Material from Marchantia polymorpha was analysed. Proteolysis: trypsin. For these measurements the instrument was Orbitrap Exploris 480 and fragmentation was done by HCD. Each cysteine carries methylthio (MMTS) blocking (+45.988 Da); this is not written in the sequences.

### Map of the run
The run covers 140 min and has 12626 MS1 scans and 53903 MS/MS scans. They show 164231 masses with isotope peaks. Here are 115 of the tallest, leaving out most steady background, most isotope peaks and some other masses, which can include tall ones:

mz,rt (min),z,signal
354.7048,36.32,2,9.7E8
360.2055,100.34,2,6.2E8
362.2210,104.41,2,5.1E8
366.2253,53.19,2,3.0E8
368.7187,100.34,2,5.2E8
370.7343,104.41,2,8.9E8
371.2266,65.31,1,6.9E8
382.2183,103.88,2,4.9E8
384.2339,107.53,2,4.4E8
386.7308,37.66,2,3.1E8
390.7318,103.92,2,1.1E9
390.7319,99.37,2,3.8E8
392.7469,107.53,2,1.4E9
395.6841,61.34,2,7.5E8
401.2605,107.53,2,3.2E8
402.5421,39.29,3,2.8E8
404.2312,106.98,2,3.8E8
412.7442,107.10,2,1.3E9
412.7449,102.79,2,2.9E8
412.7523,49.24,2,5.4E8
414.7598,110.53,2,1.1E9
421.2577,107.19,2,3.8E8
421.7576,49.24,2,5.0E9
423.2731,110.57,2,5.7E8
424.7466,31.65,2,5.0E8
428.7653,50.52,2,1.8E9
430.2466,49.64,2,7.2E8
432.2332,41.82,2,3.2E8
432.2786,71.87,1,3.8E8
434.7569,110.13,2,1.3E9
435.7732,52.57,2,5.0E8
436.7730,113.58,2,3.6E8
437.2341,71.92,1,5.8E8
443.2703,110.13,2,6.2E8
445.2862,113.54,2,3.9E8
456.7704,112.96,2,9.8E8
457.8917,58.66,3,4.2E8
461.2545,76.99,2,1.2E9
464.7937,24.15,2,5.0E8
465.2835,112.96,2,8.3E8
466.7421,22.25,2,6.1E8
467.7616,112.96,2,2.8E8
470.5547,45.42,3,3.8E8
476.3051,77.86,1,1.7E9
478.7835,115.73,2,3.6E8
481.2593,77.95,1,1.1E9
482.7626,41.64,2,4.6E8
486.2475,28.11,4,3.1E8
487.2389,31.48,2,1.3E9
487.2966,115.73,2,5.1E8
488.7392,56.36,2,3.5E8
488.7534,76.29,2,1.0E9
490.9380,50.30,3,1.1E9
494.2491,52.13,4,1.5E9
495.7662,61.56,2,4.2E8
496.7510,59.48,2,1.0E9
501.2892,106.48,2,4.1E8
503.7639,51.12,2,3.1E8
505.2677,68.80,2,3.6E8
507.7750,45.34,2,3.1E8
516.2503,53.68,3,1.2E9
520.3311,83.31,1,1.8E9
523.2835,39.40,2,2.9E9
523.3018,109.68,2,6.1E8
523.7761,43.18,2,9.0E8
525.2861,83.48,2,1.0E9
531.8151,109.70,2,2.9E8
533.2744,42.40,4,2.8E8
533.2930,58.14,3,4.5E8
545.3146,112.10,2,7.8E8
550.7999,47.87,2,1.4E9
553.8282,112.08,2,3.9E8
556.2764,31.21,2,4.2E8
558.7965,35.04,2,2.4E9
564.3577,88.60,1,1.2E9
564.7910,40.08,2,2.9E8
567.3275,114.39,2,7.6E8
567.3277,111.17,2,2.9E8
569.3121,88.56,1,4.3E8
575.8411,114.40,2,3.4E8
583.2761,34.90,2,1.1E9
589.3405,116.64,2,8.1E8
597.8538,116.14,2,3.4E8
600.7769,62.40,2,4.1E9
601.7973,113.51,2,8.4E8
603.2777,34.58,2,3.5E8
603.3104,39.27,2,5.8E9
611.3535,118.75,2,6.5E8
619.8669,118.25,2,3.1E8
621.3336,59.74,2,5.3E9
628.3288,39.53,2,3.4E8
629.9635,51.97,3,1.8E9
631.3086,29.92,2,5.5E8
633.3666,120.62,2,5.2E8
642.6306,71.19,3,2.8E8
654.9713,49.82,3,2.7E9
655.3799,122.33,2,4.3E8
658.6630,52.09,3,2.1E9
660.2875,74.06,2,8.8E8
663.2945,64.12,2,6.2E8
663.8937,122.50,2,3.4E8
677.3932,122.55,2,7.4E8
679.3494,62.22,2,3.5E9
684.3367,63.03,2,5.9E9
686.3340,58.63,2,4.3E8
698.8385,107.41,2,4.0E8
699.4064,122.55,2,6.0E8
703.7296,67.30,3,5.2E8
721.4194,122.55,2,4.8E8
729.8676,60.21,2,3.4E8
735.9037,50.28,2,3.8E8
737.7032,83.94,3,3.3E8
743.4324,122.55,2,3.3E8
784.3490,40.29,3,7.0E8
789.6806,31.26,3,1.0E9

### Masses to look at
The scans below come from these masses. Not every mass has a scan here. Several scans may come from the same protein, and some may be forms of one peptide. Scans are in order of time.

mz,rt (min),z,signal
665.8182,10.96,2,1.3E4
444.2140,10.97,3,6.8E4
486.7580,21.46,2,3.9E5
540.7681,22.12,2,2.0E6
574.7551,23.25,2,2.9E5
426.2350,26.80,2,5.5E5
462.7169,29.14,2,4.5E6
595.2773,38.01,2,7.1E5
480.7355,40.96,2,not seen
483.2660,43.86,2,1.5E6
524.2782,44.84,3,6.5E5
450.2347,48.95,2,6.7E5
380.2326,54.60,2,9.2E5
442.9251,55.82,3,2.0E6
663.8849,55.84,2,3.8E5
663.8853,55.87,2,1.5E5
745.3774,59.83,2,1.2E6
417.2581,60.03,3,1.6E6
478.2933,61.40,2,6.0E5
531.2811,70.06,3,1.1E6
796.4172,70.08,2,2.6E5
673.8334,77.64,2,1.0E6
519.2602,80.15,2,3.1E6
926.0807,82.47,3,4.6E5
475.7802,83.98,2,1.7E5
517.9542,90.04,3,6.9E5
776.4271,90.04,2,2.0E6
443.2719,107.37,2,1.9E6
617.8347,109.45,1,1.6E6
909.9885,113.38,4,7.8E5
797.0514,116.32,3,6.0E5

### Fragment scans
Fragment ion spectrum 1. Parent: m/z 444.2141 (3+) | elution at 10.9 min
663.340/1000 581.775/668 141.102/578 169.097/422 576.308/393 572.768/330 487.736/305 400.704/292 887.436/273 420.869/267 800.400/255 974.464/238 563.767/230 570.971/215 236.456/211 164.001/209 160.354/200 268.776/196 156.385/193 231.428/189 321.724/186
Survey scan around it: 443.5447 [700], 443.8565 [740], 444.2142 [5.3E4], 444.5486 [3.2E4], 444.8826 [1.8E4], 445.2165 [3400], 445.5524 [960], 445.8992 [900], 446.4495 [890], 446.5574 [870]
Peptide call: APSTSSHSSSQVR
Estimated confidence: confident
Fragment ions:
- a2, 141.102
- b2, 169.097
- y7(2+), 400.704
- y9(2+), 487.736
- y11-H2O(2+), 572.768
- y5, 576.308
- y11(2+), 581.775
- y6, 663.340
- y7, 800.400
- y8, 887.436
- y9, 974.464

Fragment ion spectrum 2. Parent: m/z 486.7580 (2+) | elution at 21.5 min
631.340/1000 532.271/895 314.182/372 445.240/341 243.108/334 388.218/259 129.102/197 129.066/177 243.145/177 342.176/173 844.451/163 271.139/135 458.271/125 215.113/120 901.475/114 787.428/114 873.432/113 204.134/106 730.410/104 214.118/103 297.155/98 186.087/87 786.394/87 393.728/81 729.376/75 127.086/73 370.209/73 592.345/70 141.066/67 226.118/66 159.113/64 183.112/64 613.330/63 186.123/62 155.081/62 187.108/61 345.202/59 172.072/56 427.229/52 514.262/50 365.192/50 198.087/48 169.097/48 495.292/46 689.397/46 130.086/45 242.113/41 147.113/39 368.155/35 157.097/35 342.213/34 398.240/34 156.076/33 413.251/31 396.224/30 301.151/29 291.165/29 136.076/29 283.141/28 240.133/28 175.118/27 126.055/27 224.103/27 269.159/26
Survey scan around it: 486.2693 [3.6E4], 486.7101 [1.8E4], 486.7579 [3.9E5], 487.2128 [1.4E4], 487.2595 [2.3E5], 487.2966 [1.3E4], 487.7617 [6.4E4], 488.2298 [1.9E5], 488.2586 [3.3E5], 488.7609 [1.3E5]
Peptide call: AGGGVVSGPSGK
Estimated confidence: confident
Fragment ions:
- GP-CO internal, 127.086
- b2, 129.066
- y1-H2O, 129.102
- y1-NH3, 130.086
- y1, 147.113
- GP internal, 155.081
- GV internal, 157.097
- GGG internal, 172.072
- b3, 186.087
- y2-H2O, 186.123
- y2-NH3, 187.108
- y2, 204.134
- GGV internal, 214.118
- a4, 215.113
- SGP-H2O internal, 224.103
- SGP internal, 242.113
- b4, 243.108
- GGGV internal, 271.139
- y3, 291.165
- a5, 314.182
- b5, 342.176
- y4-H2O, 370.209
- y4, 388.218
- y5-H2O, 427.229
- y5, 445.240
- y6-H2O, 514.262
- y6, 532.271
- y7-H2O, 613.330
- y7, 631.340
- y8, 730.410
- y9, 787.428
- y10, 844.451
- y11, 901.475

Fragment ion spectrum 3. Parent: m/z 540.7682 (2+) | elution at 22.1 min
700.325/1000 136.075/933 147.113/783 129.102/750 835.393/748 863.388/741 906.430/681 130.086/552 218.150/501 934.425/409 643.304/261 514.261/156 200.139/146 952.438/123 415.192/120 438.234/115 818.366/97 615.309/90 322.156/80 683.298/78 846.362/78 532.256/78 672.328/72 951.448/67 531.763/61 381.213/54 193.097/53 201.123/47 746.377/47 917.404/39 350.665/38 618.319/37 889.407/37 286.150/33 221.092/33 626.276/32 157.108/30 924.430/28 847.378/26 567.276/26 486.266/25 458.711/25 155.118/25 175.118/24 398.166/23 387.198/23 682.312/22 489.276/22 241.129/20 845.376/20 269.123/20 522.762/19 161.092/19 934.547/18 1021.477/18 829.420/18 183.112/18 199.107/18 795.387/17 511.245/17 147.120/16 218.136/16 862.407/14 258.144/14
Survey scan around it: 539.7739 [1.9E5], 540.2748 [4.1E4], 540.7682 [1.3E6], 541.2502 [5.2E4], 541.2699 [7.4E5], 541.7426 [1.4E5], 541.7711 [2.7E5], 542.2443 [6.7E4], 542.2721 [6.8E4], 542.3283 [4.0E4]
Peptide call: REEVEGYAK
Estimated confidence: confident
Fragment ions:
- y1-H2O, 129.102
- y1-NH3, 130.086
- imm. Y, 136.075
- y1, 147.113
- GY-CO internal, 193.097
- y2-H2O, 200.139
- y2-NH3, 201.123
- y2, 218.150
- GY internal, 221.092
- b2-NH3, 269.123
- b2, 286.150
- b5(2+), 322.156
- b6(2+), 350.665
- y3, 381.213
- a3, 387.198
- b3-NH3, 398.166
- b3, 415.192
- y4, 438.234
- b8-H2O(2+), 458.711
- a4, 486.266
- b4, 514.261
- prec-H2O(2+), 531.763
- prec-NH3(2+), 532.256
- y5, 567.276
- a5, 615.309
- b5-NH3, 626.276
- b5, 643.304
- a6, 672.328
- b6-H2O, 682.312
- b6-NH3, 683.298
- b6, 700.325
- y7, 795.387
- a7, 835.393
- b7-H2O, 845.376
- b7-NH3, 846.362
- b7, 863.388
- a8, 906.430
- b8-NH3, 917.404
- y8, 924.430
- b8, 934.425

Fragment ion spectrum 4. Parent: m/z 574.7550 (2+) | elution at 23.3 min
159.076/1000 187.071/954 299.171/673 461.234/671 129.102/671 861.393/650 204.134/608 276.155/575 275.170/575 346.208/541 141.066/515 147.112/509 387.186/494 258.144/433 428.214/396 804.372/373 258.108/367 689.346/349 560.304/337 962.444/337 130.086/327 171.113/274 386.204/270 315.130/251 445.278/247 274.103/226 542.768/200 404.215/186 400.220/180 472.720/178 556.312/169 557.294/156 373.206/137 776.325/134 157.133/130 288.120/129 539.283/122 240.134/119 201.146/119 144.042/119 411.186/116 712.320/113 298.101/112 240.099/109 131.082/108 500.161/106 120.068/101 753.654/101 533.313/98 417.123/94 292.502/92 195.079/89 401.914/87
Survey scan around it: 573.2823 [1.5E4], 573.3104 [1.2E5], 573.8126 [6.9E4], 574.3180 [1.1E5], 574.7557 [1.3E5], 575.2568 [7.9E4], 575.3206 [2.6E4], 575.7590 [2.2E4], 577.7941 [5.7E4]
Peptide call: GETGDEDVAAGK
Estimated confidence: confident
Fragment ions:
- y1-H2O, 129.102
- y1-NH3, 130.086
- y1, 147.112
- a2, 159.076
- VA internal, 171.113
- b2, 187.071
- y2, 204.134
- y3-NH3, 258.144
- TGD internal, 274.103
- y3, 275.170
- b3, 288.120
- VAAG internal, 299.171
- y4, 346.208
- GDED internal, 417.123
- y5, 445.278
- y10-H2O(2+), 472.720
- y6, 560.304
- y7, 689.346
- y8, 804.372
- y9, 861.393
- y10, 962.444

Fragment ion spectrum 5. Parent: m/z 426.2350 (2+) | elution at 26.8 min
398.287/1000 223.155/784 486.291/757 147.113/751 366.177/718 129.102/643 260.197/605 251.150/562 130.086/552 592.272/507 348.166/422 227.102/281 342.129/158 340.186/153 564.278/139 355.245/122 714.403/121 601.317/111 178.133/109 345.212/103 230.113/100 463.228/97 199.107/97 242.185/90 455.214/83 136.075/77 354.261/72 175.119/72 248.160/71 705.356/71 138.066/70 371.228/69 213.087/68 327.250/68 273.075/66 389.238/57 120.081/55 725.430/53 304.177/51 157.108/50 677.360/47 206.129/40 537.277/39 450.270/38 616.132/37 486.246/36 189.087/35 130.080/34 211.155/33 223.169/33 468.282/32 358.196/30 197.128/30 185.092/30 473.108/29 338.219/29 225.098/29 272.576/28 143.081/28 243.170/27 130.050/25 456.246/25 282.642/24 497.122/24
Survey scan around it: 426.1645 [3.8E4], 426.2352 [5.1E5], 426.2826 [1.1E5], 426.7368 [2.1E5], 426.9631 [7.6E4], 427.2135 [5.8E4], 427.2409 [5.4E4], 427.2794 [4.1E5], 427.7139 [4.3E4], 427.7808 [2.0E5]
Peptide call: HIDPELK
Estimated confidence: confident
Fragment ions:
- y1-H2O, 129.102
- y1-NH3, 130.086
- y1, 147.113
- DP-CO internal, 185.092
- PE-CO internal, 199.107
- DP internal, 213.087
- a2, 223.155
- PE internal, 227.102
- y2-H2O, 242.185
- y2-NH3, 243.170
- b2, 251.150
- y2, 260.197
- PEL internal, 340.186
- DPE internal, 342.129
- b3-H2O, 348.166
- b3, 366.177
- y3-H2O, 371.228
- y3, 389.238
- IDPE internal, 455.214
- b4, 463.228
- y4-H2O, 468.282
- y4, 486.291
- a5, 564.278
- b5, 592.272
- y5, 601.317
- a6, 677.360
- b6, 705.356
- y6, 714.403

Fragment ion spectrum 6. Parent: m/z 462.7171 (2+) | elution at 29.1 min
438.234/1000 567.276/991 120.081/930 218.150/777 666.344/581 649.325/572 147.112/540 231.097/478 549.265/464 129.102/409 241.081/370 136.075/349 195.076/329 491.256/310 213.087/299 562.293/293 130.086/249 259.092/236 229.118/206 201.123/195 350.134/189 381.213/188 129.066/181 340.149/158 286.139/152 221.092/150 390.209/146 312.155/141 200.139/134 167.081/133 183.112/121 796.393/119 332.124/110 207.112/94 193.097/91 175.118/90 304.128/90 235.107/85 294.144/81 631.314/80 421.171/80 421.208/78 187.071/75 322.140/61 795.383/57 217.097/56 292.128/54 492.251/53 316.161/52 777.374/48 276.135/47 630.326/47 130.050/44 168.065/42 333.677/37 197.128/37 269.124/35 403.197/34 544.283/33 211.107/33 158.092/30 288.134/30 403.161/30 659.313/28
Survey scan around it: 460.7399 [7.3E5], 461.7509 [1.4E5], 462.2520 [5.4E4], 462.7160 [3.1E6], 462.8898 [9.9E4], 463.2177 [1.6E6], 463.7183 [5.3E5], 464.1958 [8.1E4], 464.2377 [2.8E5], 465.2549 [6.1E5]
Compared with scan 3, this peptide measures about 156.10 Da lighter. The peaks in common include scan 3's y1, y2, y3, y4, y5 and y7. Moved by the same mass: scan 3's b3 to 259.092 (b2 here).
Peptide call: EEVEGYAK
Estimated confidence: confident
Fragment ions:
- y1-H2O, 129.102
- y1-NH3, 130.086
- imm. Y, 136.075
- y1, 147.112
- EG internal, 187.071
- GY-CO internal, 193.097
- y2-H2O, 200.139
- y2-NH3, 201.123
- YA-CO internal, 207.112
- y4-NH3(2+), 211.107
- y2, 218.150
- GY internal, 221.092
- EV internal, 229.118
- a2, 231.097
- YA internal, 235.107
- b2-H2O, 241.081
- b2, 259.092
- VEG internal, 286.139
- GYA internal, 292.128
- EGY-H2O internal, 332.124
- y6(2+), 333.677
- b3-H2O, 340.149
- EGY internal, 350.134
- y3, 381.213
- EGYA internal, 421.171
- y4-NH3, 421.208
- y4, 438.234
- y5-H2O, 549.265
- y5, 567.276
- y6, 666.344
- y7-H2O, 777.374
- y7, 795.383
Probably co-isolated: GAFSATGSAR, 2+, precursor 462.73. Ions: b2 129.066, y1 175.118, b3 276.135, y4 390.209, y5 491.256, y6 562.293, y7 649.325, y8 796.393

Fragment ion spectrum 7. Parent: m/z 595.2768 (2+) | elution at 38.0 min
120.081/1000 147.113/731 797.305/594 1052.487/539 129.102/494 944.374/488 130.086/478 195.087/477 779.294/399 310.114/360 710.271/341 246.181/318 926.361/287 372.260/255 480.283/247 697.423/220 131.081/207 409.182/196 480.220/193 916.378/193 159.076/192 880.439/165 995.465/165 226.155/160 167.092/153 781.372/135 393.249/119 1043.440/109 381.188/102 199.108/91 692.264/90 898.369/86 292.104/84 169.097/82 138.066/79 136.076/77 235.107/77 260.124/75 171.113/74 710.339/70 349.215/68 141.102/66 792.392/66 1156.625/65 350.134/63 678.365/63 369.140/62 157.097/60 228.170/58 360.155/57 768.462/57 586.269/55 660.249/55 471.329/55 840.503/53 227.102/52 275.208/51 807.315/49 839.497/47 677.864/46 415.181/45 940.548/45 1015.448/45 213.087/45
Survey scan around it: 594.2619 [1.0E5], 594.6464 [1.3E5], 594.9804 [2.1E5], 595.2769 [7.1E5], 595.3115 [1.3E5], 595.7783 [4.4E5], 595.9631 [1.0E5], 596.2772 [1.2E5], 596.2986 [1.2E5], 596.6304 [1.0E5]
Peptide call: HGDVADDSFVK
Estimated confidence: confident
Fragment ions:
- imm. F, 120.081
- y1-H2O, 129.102
- y1-NH3, 130.086
- y1, 147.113
- a2, 167.092
- VA internal, 171.113
- b2, 195.087
- y2-H2O, 228.170
- SF internal, 235.107
- y2, 246.181
- b3-H2O, 292.104
- b3, 310.114
- DSF internal, 350.134
- a4, 381.188
- y3, 393.249
- b4, 409.182
- b5, 480.220
- y4, 480.283
- prec-H2O(2+), 586.269
- b7-H2O, 692.264
- b7, 710.271
- y6, 710.339
- b8-H2O, 779.294
- y7, 781.372
- b8, 797.305
- y8, 880.439
- a9, 916.378
- b9-H2O, 926.361
- b9, 944.374
- y9, 995.465
- a10, 1015.448
- b10, 1043.440
- y10, 1052.487

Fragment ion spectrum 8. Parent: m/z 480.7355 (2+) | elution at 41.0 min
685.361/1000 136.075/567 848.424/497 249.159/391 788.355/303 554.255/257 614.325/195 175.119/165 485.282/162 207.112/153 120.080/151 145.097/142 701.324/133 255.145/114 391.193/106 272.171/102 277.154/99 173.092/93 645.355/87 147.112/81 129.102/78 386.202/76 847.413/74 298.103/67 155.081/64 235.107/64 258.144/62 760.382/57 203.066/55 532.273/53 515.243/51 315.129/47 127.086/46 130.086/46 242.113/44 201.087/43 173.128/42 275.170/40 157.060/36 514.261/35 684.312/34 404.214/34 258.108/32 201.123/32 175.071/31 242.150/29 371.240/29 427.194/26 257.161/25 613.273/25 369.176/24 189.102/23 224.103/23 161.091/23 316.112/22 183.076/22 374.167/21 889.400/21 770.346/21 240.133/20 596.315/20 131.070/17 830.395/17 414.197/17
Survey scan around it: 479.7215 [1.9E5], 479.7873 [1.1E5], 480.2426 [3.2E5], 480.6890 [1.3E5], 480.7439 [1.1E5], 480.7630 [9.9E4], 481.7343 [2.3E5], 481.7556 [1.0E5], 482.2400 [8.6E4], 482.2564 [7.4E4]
Peptide call: [+42.0106]-ASDLQEQK
Estimated confidence: fairly confident
Fragment ions:
- y1-H2O, 129.102
- y1-NH3, 130.086
- y1, 147.112
- a2, 173.092
- b2-H2O, 183.076
- b2, 201.087
- y2-H2O, 257.161
- y2-NH3, 258.144
- y2, 275.170
- b3-H2O, 298.103
- b3, 316.112
- y3-H2O, 386.202
- y3, 404.214
- y4-H2O, 514.261
- y4-NH3, 515.243
- y4, 532.273
- y5, 645.355
- y6, 760.382
- y7-NH3, 830.395
- y7, 847.413
Probably co-isolated: IYAENVPR, 2+, precursor 481.26. Ions: y1 175.119, y2 272.171, b2 277.154, y3 371.240, y4 485.282, y5 614.325, y6 685.361, y7 848.424

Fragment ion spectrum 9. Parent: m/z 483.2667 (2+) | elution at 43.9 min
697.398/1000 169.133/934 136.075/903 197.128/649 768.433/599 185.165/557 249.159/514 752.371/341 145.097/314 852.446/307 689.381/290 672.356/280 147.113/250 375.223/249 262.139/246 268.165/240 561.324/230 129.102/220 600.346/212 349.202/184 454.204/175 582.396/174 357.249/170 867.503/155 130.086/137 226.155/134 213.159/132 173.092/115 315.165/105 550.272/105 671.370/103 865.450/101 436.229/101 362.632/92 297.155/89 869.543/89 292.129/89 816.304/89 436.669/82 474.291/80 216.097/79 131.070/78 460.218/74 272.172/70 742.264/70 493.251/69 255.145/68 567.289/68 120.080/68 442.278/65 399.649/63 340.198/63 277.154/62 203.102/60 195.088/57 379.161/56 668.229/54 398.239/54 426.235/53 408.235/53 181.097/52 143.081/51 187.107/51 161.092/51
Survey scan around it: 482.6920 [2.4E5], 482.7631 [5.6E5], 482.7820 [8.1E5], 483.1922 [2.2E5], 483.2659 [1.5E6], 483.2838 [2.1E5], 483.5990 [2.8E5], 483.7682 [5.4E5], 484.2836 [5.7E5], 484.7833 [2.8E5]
Peptide call: IYQSVIDK
Estimated confidence: confident
Fragment ions:
- y1-H2O, 129.102
- y1-NH3, 130.086
- imm. Y, 136.075
- y1, 147.113
- a2, 249.159
- y2, 262.139
- b2, 277.154
- QSV-H2O internal, 297.155
- QSV internal, 315.165
- y3, 375.223
- YQS internal, 379.161
- y4, 474.291
- y5, 561.324
- y6-H2O, 671.370
- y6-NH3, 672.356
- y6, 689.381
- y7, 852.446

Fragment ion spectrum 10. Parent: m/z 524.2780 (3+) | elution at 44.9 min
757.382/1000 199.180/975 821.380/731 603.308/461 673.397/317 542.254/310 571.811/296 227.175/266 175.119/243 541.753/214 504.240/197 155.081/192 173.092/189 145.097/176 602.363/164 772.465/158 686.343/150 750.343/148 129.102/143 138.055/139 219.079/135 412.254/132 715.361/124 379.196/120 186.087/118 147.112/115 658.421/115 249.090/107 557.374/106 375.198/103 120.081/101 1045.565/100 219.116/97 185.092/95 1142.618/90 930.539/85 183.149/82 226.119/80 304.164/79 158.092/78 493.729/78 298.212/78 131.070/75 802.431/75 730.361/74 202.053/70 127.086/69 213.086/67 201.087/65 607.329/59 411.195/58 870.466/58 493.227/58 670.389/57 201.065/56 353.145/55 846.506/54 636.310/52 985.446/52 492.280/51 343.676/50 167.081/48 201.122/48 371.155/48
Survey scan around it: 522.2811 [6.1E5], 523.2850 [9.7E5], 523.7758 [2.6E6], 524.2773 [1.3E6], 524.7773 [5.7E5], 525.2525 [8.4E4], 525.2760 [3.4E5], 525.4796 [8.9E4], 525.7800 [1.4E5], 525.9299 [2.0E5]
Peptide call: ATANAPDSAVAGELKR
Estimated confidence: confident
Fragment ions:
- a2, 145.097
- b2-H2O, 155.081
- y1-NH3, 158.092
- b2, 173.092
- y1, 175.119
- b3-H2O, 226.119
- APDS internal, 371.155
- b5-H2O, 411.195
- y11(2+), 571.811
- y5, 602.363
- y12(2+), 607.329
- y6, 673.397
- y7, 772.465
- y9, 930.539
- y10, 1045.565
- y11, 1142.618

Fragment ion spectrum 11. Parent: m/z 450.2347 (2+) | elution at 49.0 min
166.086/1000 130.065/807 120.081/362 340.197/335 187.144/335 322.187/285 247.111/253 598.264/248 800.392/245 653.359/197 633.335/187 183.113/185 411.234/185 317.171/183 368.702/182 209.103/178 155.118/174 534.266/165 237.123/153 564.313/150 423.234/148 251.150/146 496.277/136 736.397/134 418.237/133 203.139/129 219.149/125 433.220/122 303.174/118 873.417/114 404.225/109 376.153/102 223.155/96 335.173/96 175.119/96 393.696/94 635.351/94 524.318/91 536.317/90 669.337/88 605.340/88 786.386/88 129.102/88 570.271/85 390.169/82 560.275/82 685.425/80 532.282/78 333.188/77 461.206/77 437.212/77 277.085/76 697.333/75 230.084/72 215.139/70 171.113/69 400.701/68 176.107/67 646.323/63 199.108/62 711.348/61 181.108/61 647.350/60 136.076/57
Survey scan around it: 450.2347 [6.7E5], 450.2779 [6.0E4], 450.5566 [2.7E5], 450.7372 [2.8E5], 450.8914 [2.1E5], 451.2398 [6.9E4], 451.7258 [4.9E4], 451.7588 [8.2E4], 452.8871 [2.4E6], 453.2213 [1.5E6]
Peptide call: VM[+15.9949]ELAHIA
Estimated confidence: confident
Fragment ions:
- b2-CH4SO, 183.113
- y2, 203.139
- b2, 247.111
- y3-H2O, 322.187
- y3, 340.197
- y7-CH4SO(2+), 368.702
- b3, 376.153
- y7(2+), 400.701
- y4, 411.234
- prec-CH4SO(2+), 418.237
- b5-CH4SO, 496.277
- y5, 524.318
- a5, 532.282
- b5, 560.275
- b6-CH4SO, 633.335
- y6-H2O, 635.351
- y6, 653.359
- a6, 669.337
- b6, 697.333
- y7-CH4SO, 736.397
- y7, 800.392

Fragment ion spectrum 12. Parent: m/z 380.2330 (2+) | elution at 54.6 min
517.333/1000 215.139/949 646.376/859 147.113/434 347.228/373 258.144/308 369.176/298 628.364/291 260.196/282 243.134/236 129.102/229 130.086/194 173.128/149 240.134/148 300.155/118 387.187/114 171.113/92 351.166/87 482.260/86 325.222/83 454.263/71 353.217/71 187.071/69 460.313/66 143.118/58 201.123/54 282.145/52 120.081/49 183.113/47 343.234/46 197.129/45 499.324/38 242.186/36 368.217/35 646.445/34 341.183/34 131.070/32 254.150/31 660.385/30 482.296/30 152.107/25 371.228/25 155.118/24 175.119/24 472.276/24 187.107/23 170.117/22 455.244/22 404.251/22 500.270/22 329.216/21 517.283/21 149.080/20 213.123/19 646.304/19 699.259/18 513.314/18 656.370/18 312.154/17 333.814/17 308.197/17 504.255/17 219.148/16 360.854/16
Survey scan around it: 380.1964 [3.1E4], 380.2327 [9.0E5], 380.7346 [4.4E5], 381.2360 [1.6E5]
Peptide call: LEGLSIK
Estimated confidence: confident
Fragment ions:
- y1-H2O, 129.102
- y1-NH3, 130.086
- GL-CO internal, 143.118
- y1, 147.113
- GL internal, 171.113
- LS-CO internal, 173.128
- LS-H2O internal, 183.113
- EG internal, 187.071
- LS internal, 201.123
- a2, 215.139
- GLS-H2O internal, 240.134
- y2-H2O, 242.186
- b2, 243.134
- GLS internal, 258.144
- y2, 260.196
- b3-H2O, 282.145
- b3, 300.155
- y3-H2O, 329.216
- y3, 347.228
- prec-H2O(2+), 371.228
- EGLS internal, 387.187
- y4, 460.313
- a5, 472.276
- b5-H2O, 482.260
- y5-H2O, 499.324
- b5, 500.270
- y5, 517.333
- y6-H2O, 628.364
- y6, 646.376

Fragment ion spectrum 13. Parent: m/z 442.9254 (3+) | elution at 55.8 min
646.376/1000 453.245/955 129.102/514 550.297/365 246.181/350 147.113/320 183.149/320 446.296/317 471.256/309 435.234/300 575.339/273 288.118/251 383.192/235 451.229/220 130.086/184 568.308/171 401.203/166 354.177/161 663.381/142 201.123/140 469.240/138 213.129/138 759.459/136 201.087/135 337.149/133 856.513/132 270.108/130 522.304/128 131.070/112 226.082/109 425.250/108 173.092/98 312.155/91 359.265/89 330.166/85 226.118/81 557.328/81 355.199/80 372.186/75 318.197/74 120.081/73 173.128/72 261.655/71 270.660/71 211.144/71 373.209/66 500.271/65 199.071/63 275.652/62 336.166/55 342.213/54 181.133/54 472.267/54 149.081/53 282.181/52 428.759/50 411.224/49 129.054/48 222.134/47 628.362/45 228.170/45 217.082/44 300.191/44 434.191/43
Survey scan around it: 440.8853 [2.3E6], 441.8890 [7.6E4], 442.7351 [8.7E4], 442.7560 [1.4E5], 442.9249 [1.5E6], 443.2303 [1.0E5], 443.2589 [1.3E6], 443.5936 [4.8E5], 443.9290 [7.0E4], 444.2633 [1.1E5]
Peptide call: ENKVPIAESLVK
Estimated confidence: confident
Fragment ions:
- y1-H2O, 129.102
- y1-NH3, 130.086
- y1, 147.113
- AE-CO internal, 173.092
- SL-CO internal, 173.128
- PI-CO internal, 183.149
- ES-H2O internal, 199.071
- AE internal, 201.087
- SL internal, 201.123
- PI internal, 211.144
- ES internal, 217.082
- b2-H2O, 226.082
- y2-H2O, 228.170
- y2, 246.181
- AES-H2O internal, 270.108
- b5-H2O(2+), 275.652
- PIA internal, 282.181
- AES internal, 288.118
- SLV internal, 300.191
- ESL-H2O internal, 312.155
- ESL internal, 330.166
- NKV internal, 342.213
- b3-H2O, 354.177
- y3, 359.265
- b3, 372.186
- IAES internal, 401.203
- PIAE internal, 411.224
- y8(2+), 428.759
- y4, 446.296
- b4-H2O, 453.245
- b4, 471.256
- b5-H2O, 550.297
- y5-H2O, 557.328
- b5, 568.308
- y5, 575.339
- y6-H2O, 628.362
- y6, 646.376
- b6-H2O, 663.381
- y7, 759.459
- y8, 856.513

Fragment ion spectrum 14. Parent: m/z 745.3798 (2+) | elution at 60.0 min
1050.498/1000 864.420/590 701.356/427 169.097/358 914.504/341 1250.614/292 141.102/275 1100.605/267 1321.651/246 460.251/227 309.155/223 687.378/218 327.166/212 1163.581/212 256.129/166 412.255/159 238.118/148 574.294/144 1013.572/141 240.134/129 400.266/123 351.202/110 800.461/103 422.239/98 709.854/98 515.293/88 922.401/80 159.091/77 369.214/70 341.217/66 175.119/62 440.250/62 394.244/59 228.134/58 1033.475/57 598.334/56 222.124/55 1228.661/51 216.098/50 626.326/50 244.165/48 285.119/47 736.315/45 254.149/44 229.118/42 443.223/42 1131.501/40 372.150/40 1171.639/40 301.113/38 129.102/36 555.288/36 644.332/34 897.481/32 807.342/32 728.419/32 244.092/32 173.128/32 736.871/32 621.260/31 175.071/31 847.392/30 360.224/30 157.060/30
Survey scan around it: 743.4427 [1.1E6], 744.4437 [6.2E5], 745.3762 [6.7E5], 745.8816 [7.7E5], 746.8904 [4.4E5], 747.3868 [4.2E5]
Peptide call: SSSGASVNILNPSTR
Estimated confidence: confident
Fragment ions:
- b2-H2O, 157.060
- b2, 175.071
- y1, 175.119
- SGA internal, 216.098
- b3-H2O, 244.092
- b4-H2O, 301.113
- NIL internal, 341.217
- b5-H2O, 372.150
- y4-NH3, 443.223
- y4, 460.251
- y5, 574.294
- y6, 687.378
- prec-NH3(2+), 736.871
- y7, 800.461
- y8-NH3, 897.481
- y8, 914.504
- y9, 1013.572
- y10, 1100.605
- y11, 1171.639
- y12, 1228.661

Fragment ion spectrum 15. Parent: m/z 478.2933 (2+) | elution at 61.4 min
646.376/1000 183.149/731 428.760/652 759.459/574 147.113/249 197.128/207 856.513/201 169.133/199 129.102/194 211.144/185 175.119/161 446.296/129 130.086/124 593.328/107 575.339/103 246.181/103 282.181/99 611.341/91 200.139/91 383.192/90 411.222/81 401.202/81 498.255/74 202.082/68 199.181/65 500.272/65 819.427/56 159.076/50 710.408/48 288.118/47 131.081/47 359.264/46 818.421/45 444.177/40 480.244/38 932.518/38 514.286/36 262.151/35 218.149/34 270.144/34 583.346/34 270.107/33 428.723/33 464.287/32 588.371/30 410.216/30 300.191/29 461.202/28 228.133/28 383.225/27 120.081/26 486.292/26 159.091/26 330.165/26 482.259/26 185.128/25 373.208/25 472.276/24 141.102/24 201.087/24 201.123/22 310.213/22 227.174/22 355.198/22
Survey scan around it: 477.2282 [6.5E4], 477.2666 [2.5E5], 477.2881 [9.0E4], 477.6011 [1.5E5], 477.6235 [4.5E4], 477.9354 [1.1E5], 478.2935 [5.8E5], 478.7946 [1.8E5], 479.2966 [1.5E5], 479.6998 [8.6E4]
Against scan 13, the neutral mass is about 371.18 Da lighter. Recurring here: scan 13's y2, y3, y4, y5, y6, y7, y8 and y8(2+). Moved by the same mass: scan 13's b5 to 197.128 (b2 here).
Peptide call: VPIAESLVK
Estimated confidence: confident
Fragment ions:
- y1-H2O, 129.102
- y1-NH3, 130.086
- y1, 147.113
- a2, 169.133
- PI-CO internal, 183.149
- IA internal, 185.128
- b2, 197.128
- AE internal, 201.087
- SL internal, 201.123
- PI internal, 211.144
- y2, 246.181
- AES-H2O internal, 270.107
- PIA internal, 282.181
- AES internal, 288.118
- SLV internal, 300.191
- b3, 310.213
- ESL internal, 330.165
- y3, 359.264
- IAES internal, 401.202
- PIAE internal, 411.222
- y8(2+), 428.760
- y4, 446.296
- PIAES internal, 498.255
- y5, 575.339
- PIAESL internal, 611.341
- y6, 646.376
- b7, 710.408
- y7, 759.459
- y8, 856.513

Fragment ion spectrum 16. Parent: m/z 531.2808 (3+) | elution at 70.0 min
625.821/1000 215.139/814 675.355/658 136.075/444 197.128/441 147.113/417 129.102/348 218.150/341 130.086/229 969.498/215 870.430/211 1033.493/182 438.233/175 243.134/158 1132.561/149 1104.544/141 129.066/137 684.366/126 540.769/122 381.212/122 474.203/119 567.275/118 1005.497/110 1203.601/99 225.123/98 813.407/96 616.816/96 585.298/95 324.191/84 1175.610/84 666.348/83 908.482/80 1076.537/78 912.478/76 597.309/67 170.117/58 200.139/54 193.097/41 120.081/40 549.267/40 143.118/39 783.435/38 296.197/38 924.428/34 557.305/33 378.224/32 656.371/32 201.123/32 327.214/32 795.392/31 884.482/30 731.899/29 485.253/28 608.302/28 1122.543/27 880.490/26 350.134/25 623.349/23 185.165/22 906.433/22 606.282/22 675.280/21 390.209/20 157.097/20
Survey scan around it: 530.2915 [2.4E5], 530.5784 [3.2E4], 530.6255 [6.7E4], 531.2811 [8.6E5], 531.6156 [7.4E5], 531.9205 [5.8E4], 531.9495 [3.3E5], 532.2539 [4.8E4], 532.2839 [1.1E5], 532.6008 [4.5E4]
Against scan 3, this peptide measures about 511.30 Da heavier. Shared peaks include scan 3's y1, y2, y3, y4, y5, y7 and y8.
Peptide call: EIVGLREEVEGYAK
Estimated confidence: confident
Fragment ions:
- y1-H2O, 129.102
- y1-NH3, 130.086
- imm. Y, 136.075
- y1, 147.113
- VG internal, 157.097
- y2-H2O, 200.139
- y2-NH3, 201.123
- a2, 215.139
- y2, 218.150
- b2-H2O, 225.123
- b2, 243.134
- b3-H2O, 324.191
- GLR internal, 327.214
- EGY internal, 350.134
- y3, 381.212
- y4, 438.233
- y9(2+), 540.769
- y5-H2O, 549.267
- y5, 567.275
- y10(2+), 597.309
- y11-H2O(2+), 616.816
- y11(2+), 625.821
- y6, 666.348
- y12(2+), 675.355
- y13(2+), 731.899
- y7, 795.392
- b8-H2O, 908.482
- y8, 924.428
- y10-H2O, 1175.610

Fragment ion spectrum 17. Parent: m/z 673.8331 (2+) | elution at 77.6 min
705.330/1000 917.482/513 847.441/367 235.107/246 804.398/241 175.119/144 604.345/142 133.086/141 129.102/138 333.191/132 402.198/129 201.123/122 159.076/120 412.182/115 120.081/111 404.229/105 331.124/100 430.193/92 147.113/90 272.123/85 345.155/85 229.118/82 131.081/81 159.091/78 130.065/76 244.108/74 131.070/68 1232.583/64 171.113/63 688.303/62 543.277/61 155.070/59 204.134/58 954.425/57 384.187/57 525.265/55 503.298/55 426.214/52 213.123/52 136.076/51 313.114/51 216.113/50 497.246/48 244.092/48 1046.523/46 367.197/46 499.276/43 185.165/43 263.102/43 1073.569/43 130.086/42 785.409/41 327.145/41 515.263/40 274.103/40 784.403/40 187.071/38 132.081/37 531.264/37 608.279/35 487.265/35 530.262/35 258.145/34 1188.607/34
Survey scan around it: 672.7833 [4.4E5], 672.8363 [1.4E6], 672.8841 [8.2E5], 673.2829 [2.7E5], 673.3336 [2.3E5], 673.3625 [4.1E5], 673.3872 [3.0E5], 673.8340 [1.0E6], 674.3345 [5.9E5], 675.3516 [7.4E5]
Peptide call: SADGVLVPGGFGDR
Estimated confidence: fairly confident
Fragment ions:
- imm. F, 120.081
- a2, 131.081
- b2, 159.076
- y1, 175.119
- AD internal, 187.071
- ADG internal, 244.092
- DGV internal, 272.123
- b3, 274.103
- b4-H2O, 313.114
- b4, 331.124
- a5, 402.198
- b5-H2O, 412.182
- b5, 430.193
- b6-H2O, 525.265
- b6, 543.277
- y6, 608.279
- y7-NH3, 688.303
- y7, 705.330
- y8, 804.398
- y9, 917.482
- y11, 1073.569
- y12, 1188.607

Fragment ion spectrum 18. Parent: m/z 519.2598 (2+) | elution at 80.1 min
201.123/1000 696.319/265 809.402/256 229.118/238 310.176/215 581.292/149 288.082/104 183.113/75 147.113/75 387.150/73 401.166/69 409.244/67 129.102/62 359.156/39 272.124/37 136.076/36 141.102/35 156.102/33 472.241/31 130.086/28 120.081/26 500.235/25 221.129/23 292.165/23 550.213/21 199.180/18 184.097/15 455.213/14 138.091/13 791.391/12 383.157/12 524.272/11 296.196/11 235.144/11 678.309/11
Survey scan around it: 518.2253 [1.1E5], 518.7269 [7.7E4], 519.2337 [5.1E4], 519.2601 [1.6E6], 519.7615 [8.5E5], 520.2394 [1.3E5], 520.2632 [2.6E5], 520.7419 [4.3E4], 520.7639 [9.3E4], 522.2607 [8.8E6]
Peptide call: DLLDGDVYK
Estimated confidence: confident
Fragment ions:
- y1-H2O, 129.102
- y1-NH3, 130.086
- imm. Y, 136.076
- y1, 147.113
- a2, 201.123
- b2, 229.118
- GDV internal, 272.124
- DGD internal, 288.082
- y2-H2O, 292.165
- y2, 310.176
- DGDV internal, 387.150
- LDGD internal, 401.166
- y3, 409.244
- y4, 524.272
- y5, 581.292
- y6-H2O, 678.309
- y6, 696.319
- y7-H2O, 791.391
- y7, 809.402

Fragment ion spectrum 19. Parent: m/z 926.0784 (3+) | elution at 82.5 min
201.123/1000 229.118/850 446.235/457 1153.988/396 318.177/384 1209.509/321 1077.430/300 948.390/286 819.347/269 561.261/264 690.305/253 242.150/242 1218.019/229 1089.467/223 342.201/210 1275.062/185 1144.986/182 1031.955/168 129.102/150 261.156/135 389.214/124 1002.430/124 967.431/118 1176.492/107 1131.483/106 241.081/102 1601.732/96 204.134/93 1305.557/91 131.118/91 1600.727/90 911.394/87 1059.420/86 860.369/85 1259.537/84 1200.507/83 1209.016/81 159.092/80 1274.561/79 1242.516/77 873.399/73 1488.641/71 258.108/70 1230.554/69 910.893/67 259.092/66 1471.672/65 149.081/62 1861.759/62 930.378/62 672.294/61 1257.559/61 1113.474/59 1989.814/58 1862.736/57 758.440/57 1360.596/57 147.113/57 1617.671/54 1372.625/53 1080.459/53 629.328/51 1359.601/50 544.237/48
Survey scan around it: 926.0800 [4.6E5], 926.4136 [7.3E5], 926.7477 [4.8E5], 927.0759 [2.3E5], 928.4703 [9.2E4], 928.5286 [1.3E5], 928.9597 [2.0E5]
Peptide call: DLLQEDELTREEEVEEEEDGAGGGK
Estimated confidence: confident
Fragment ions:
- y1-H2O, 129.102
- y1, 147.113
- a2, 201.123
- y2, 204.134
- b2, 229.118
- EE-H2O internal, 241.081
- LQ internal, 242.150
- QE internal, 258.108
- EE internal, 259.092
- y3, 261.156
- y4, 318.177
- b3, 342.201
- y5, 389.214
- y6, 446.235
- y7-NH3, 544.237
- y7, 561.261
- y8-H2O, 672.294
- y8, 690.305
- y9, 819.347
- y16(2+), 860.369
- y17(2+), 910.893
- y17(2+)+i, 911.394
- y10-H2O, 930.378
- y10, 948.390
- y18(2+), 967.431
- y19(2+), 1031.955
- y11-H2O, 1059.420
- y11, 1077.430
- y20-H2O(2+), 1080.459
- y20(2+), 1089.467
- y21-H2O(2+), 1144.986
- y21(2+), 1153.988
- y12, 1176.492
- y22-H2O(2+), 1209.016
- y22-NH3(2+), 1209.509
- y22(2+), 1218.019
- y23(2+), 1274.561
- y23(2+)+i, 1275.062
- b13, 1600.727
- b13+i, 1601.732

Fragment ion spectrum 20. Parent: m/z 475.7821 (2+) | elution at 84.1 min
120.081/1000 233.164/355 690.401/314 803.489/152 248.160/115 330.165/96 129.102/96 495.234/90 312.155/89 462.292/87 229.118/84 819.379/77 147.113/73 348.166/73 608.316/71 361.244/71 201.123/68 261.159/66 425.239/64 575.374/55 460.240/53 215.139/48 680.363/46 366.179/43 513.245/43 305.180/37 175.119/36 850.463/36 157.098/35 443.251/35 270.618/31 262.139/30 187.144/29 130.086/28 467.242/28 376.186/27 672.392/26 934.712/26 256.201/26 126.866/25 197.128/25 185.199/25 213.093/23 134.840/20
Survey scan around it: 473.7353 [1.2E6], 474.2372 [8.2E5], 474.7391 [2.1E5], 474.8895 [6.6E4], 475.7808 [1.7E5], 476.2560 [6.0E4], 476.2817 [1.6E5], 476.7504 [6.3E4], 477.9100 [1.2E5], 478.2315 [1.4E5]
Peptide call: FLDITLTK
Estimated confidence: confident
Fragment ions:
- imm. F, 120.081
- y1-H2O, 129.102
- y1-NH3, 130.086
- y1, 147.113
- IT-CO internal, 187.144
- IT-H2O internal, 197.128
- LD-CO internal, 201.123
- IT internal, 215.139
- LD internal, 229.118
- a2, 233.164
- y2, 248.160
- b2, 261.159
- DIT-H2O internal, 312.155
- DIT internal, 330.165
- y3, 361.244
- b3, 376.186
- LDIT internal, 443.251
- y4, 462.292
- y5, 575.374
- y6-H2O, 672.392
- y6, 690.401
- y7, 803.489

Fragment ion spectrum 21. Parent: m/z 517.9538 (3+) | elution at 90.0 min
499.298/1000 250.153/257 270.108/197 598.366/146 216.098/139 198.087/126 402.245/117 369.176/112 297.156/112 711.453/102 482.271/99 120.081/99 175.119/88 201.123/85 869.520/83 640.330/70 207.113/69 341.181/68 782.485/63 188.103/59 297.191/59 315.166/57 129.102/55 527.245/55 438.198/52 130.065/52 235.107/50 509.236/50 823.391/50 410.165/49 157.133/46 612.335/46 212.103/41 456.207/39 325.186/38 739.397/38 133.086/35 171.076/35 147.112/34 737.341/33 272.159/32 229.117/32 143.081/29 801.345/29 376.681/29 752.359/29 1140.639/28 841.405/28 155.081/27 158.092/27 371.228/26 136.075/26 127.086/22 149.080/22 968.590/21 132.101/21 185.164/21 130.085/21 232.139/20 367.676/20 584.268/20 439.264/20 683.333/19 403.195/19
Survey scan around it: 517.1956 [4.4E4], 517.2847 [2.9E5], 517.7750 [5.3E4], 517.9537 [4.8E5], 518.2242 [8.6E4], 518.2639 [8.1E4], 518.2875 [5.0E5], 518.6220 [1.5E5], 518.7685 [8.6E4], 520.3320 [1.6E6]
Peptide call: NTVPGDVSALVPGGIR
Estimated confidence: confident
Fragment ions:
- PG-CO internal, 127.086
- PG internal, 155.081
- y1-NH3, 158.092
- y1, 175.119
- a2, 188.103
- b2-H2O, 198.087
- TV internal, 201.123
- PGG internal, 212.103
- b2, 216.098
- y5(2+), 250.153
- PGD internal, 270.108
- SAL internal, 272.159
- b3-H2O, 297.156
- b3, 315.166
- PGGI internal, 325.186
- VPGD internal, 369.176
- VSAL internal, 371.228
- y4, 402.245
- PGDVS internal, 456.207
- y5-NH3, 482.271
- y5, 499.298
- PGDVSA internal, 527.245
- b6, 584.268
- y6, 598.366
- b7, 683.333
- y7, 711.453
- b8-H2O, 752.359
- y8, 782.485
- b9-H2O, 823.391
- b9, 841.405
- y9, 869.520
- y10, 968.590
- y12, 1140.639

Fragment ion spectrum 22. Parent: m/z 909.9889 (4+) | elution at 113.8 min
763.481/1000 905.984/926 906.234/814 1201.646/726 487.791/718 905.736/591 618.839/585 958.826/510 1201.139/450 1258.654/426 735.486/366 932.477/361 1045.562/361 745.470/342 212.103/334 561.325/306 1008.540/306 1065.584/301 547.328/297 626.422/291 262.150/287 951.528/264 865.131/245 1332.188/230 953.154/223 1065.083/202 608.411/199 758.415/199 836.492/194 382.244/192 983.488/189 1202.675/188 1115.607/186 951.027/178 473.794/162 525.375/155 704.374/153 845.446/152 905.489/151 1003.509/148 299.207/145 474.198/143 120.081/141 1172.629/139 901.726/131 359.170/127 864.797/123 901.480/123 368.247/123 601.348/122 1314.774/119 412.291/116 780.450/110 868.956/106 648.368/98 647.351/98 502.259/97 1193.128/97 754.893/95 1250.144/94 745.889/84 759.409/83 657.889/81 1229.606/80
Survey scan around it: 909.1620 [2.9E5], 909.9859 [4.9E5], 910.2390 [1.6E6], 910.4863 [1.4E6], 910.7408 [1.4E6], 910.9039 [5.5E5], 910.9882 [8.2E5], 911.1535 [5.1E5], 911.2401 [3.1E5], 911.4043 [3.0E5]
Peptide call: unidentified

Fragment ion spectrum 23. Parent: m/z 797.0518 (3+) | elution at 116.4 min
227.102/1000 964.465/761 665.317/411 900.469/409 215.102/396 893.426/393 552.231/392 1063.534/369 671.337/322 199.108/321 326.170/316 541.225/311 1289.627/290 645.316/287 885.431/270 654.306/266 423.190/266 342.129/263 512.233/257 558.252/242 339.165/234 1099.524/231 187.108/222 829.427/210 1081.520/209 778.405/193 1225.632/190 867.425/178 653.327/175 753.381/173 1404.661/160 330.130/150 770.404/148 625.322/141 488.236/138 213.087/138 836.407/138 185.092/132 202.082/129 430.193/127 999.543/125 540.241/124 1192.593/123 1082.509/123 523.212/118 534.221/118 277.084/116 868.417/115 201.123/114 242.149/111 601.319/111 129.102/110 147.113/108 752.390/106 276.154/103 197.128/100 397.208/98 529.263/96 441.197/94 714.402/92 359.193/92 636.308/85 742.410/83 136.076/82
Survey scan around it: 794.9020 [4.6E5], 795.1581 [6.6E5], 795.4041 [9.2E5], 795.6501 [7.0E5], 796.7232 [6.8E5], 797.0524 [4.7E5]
Peptide call: QLNSDLVDVDPEVADIIEM[+15.9949]EK isolated at M+1
Estimated confidence: confident
Fragment ions:
- y1-H2O, 129.102
- y1, 147.113
- DP-CO internal, 185.092
- VD-CO internal, 187.108
- PE-CO internal, 199.108
- NS internal, 202.082
- DP internal, 213.087
- VD internal, 215.102
- PE internal, 227.102
- b2, 242.149
- y2, 276.154
- EM[+15.9949] internal, 277.084
- PEV internal, 326.170
- DVD internal, 330.130
- b3-NH3, 339.165
- DPE internal, 342.129
- y3-CH4SO, 359.193
- PEVA internal, 397.208
- y3, 423.190
- LNSD internal, 430.193
- VDPE internal, 441.197
- y4-CH4SO, 488.236
- PEVAD internal, 512.233
- y4-H2O, 534.221
- b5-H2O, 540.241
- b5-NH3, 541.225
- y4, 552.231
- b5, 558.252
- y5-CH4SO, 601.319
- PEVADI internal, 625.322
- y11-H2O(2+), 636.308
- y11(2+), 645.316
- b6-H2O, 653.327
- b6-NH3, 654.306
- y5, 665.317
- b6, 671.337
- y6-CH4SO, 714.402
- a7, 742.410
- b7-H2O, 752.390
- b7-NH3, 753.381
- b7, 770.404
- y6, 778.405
- y7-CH4SO, 829.427
- b8-H2O, 867.425
- b8, 885.431
- y7, 893.426
- y8-CH4SO, 900.469
- y8, 964.465
- y9, 1063.534
- b10-H2O, 1081.520
- b10-NH3, 1082.509
- b10, 1099.524
- y11-CH4SO, 1225.632
- y11, 1289.627
- y12, 1404.661

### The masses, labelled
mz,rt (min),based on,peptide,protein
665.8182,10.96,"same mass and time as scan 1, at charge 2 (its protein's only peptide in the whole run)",APSTSSHSSSQVR,Uncharacterized protein (A0A176VQZ3) (rests on one peptide)
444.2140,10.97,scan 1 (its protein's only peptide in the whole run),APSTSSHSSSQVR,Uncharacterized protein (A0A176VQZ3) (rests on one peptide)
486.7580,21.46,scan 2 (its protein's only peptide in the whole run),AGGGVVSGPSGK,Major facilitator superfamily (MFS) profile domain-containing protein (A0A176WRK6) (rests on one peptide)
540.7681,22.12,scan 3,REEVEGYAK,Serine hydroxymethyltransferase (A0A176WEH5)
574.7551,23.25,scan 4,GETGDEDVAAGK,DNA-directed RNA polymerase subunit (A0A176W301)
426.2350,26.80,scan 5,HIDPELK,Uncharacterized protein (A0A176WIC9)
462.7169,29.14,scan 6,EEVEGYAK,Serine hydroxymethyltransferase (A0A176WEH5)
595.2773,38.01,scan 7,HGDVADDSFVK,AAA+ ATPase domain-containing protein (A0A176VDQ0)
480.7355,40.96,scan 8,[+42.0106]-ASDLQEQK,Uncharacterized protein (A0A176WIC9)
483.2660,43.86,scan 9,IYQSVIDK,CTP synthase (A0A176VDH8)
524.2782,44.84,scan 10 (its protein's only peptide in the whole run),ATANAPDSAVAGELKR,Glabrous enhancer-binding protein-like DBD domain-containing protein (A0A176WC51) (rests on one peptide)
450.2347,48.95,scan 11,VM[+15.9949]ELAHIA,Serine hydroxymethyltransferase (A0A176WEH5)
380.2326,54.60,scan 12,LEGLSIK,Uncharacterized protein (A0A176WIC9)
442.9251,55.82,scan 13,ENKVPIAESLVK,NADP-dependent glyceraldehyde-3-phosphate dehydrogenase (A0AAF6B0N3)
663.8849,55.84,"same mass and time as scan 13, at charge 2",ENKVPIAESLVK,NADP-dependent glyceraldehyde-3-phosphate dehydrogenase (A0AAF6B0N3)
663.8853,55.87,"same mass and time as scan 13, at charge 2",ENKVPIAESLVK,NADP-dependent glyceraldehyde-3-phosphate dehydrogenase (A0AAF6B0N3)
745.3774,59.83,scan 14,SSSGASVNILNPSTR,NADP-dependent glyceraldehyde-3-phosphate dehydrogenase (A0AAF6B0N3)
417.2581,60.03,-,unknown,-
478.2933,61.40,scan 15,VPIAESLVK,NADP-dependent glyceraldehyde-3-phosphate dehydrogenase (A0AAF6B0N3)
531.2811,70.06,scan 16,EIVGLREEVEGYAK,Serine hydroxymethyltransferase (A0A176WEH5)
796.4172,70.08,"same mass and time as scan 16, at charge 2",EIVGLREEVEGYAK,Serine hydroxymethyltransferase (A0A176WEH5)
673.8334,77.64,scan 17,SADGVLVPGGFGDR,CTP synthase (A0A176VDH8)
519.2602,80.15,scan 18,DLLDGDVYK,NADP-dependent glyceraldehyde-3-phosphate dehydrogenase (A0AAF6B0N3)
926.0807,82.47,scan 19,DLLQEDELTREEEVEEEEDGAGGGK,DNA-directed RNA polymerase subunit (A0A176W301)
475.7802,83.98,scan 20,FLDITLTK,CTP synthase (A0A176VDH8)
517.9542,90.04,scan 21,NTVPGDVSALVPGGIR,Serine hydroxymethyltransferase (A0A176WEH5)
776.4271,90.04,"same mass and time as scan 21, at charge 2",NTVPGDVSALVPGGIR,Serine hydroxymethyltransferase (A0A176WEH5)
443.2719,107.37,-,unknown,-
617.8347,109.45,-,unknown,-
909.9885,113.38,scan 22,unknown,-
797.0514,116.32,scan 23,QLNSDLVDVDPEVADIIEM[+15.9949]EK isolated at M+1,Serine hydroxymethyltransferase (A0A176WEH5)

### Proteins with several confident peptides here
- Scans 3, 6, 11, 16, 21 and 23: 6 peptides of Serine hydroxymethyltransferase (AXG93_3384s1220, A0A176WEH5). These scans cover residues 57-77, 411-418, 422-437 and 495-508 of its 524 residues.
- Scans 4 and 19: 2 peptides of DNA-directed RNA polymerase subunit (AXG93_4542s1070, A0A176W301). These scans cover residues 173-184 and 1430-1454 of its 1698 residues.
- Scans 5, 8 and 12: 3 peptides of Uncharacterized protein (AXG93_3017s1110, A0A176WIC9). These scans cover residues 2-9 and 55-68 of its 441 residues.
- Scans 9, 17 and 20: 3 peptides of CTP synthase (AXG93_1923s1840, A0A176VDH8). These scans cover residues 77-84, 93-100 and 364-377 of its 684 residues.
- Scans 13, 14, 15 and 18: 4 peptides of NADP-dependent glyceraldehyde-3-phosphate dehydrogenase (Mp_3g14230, A0AAF6B0N3). These scans cover residues 9-17, 27-41 and 90-101 of its 496 residues.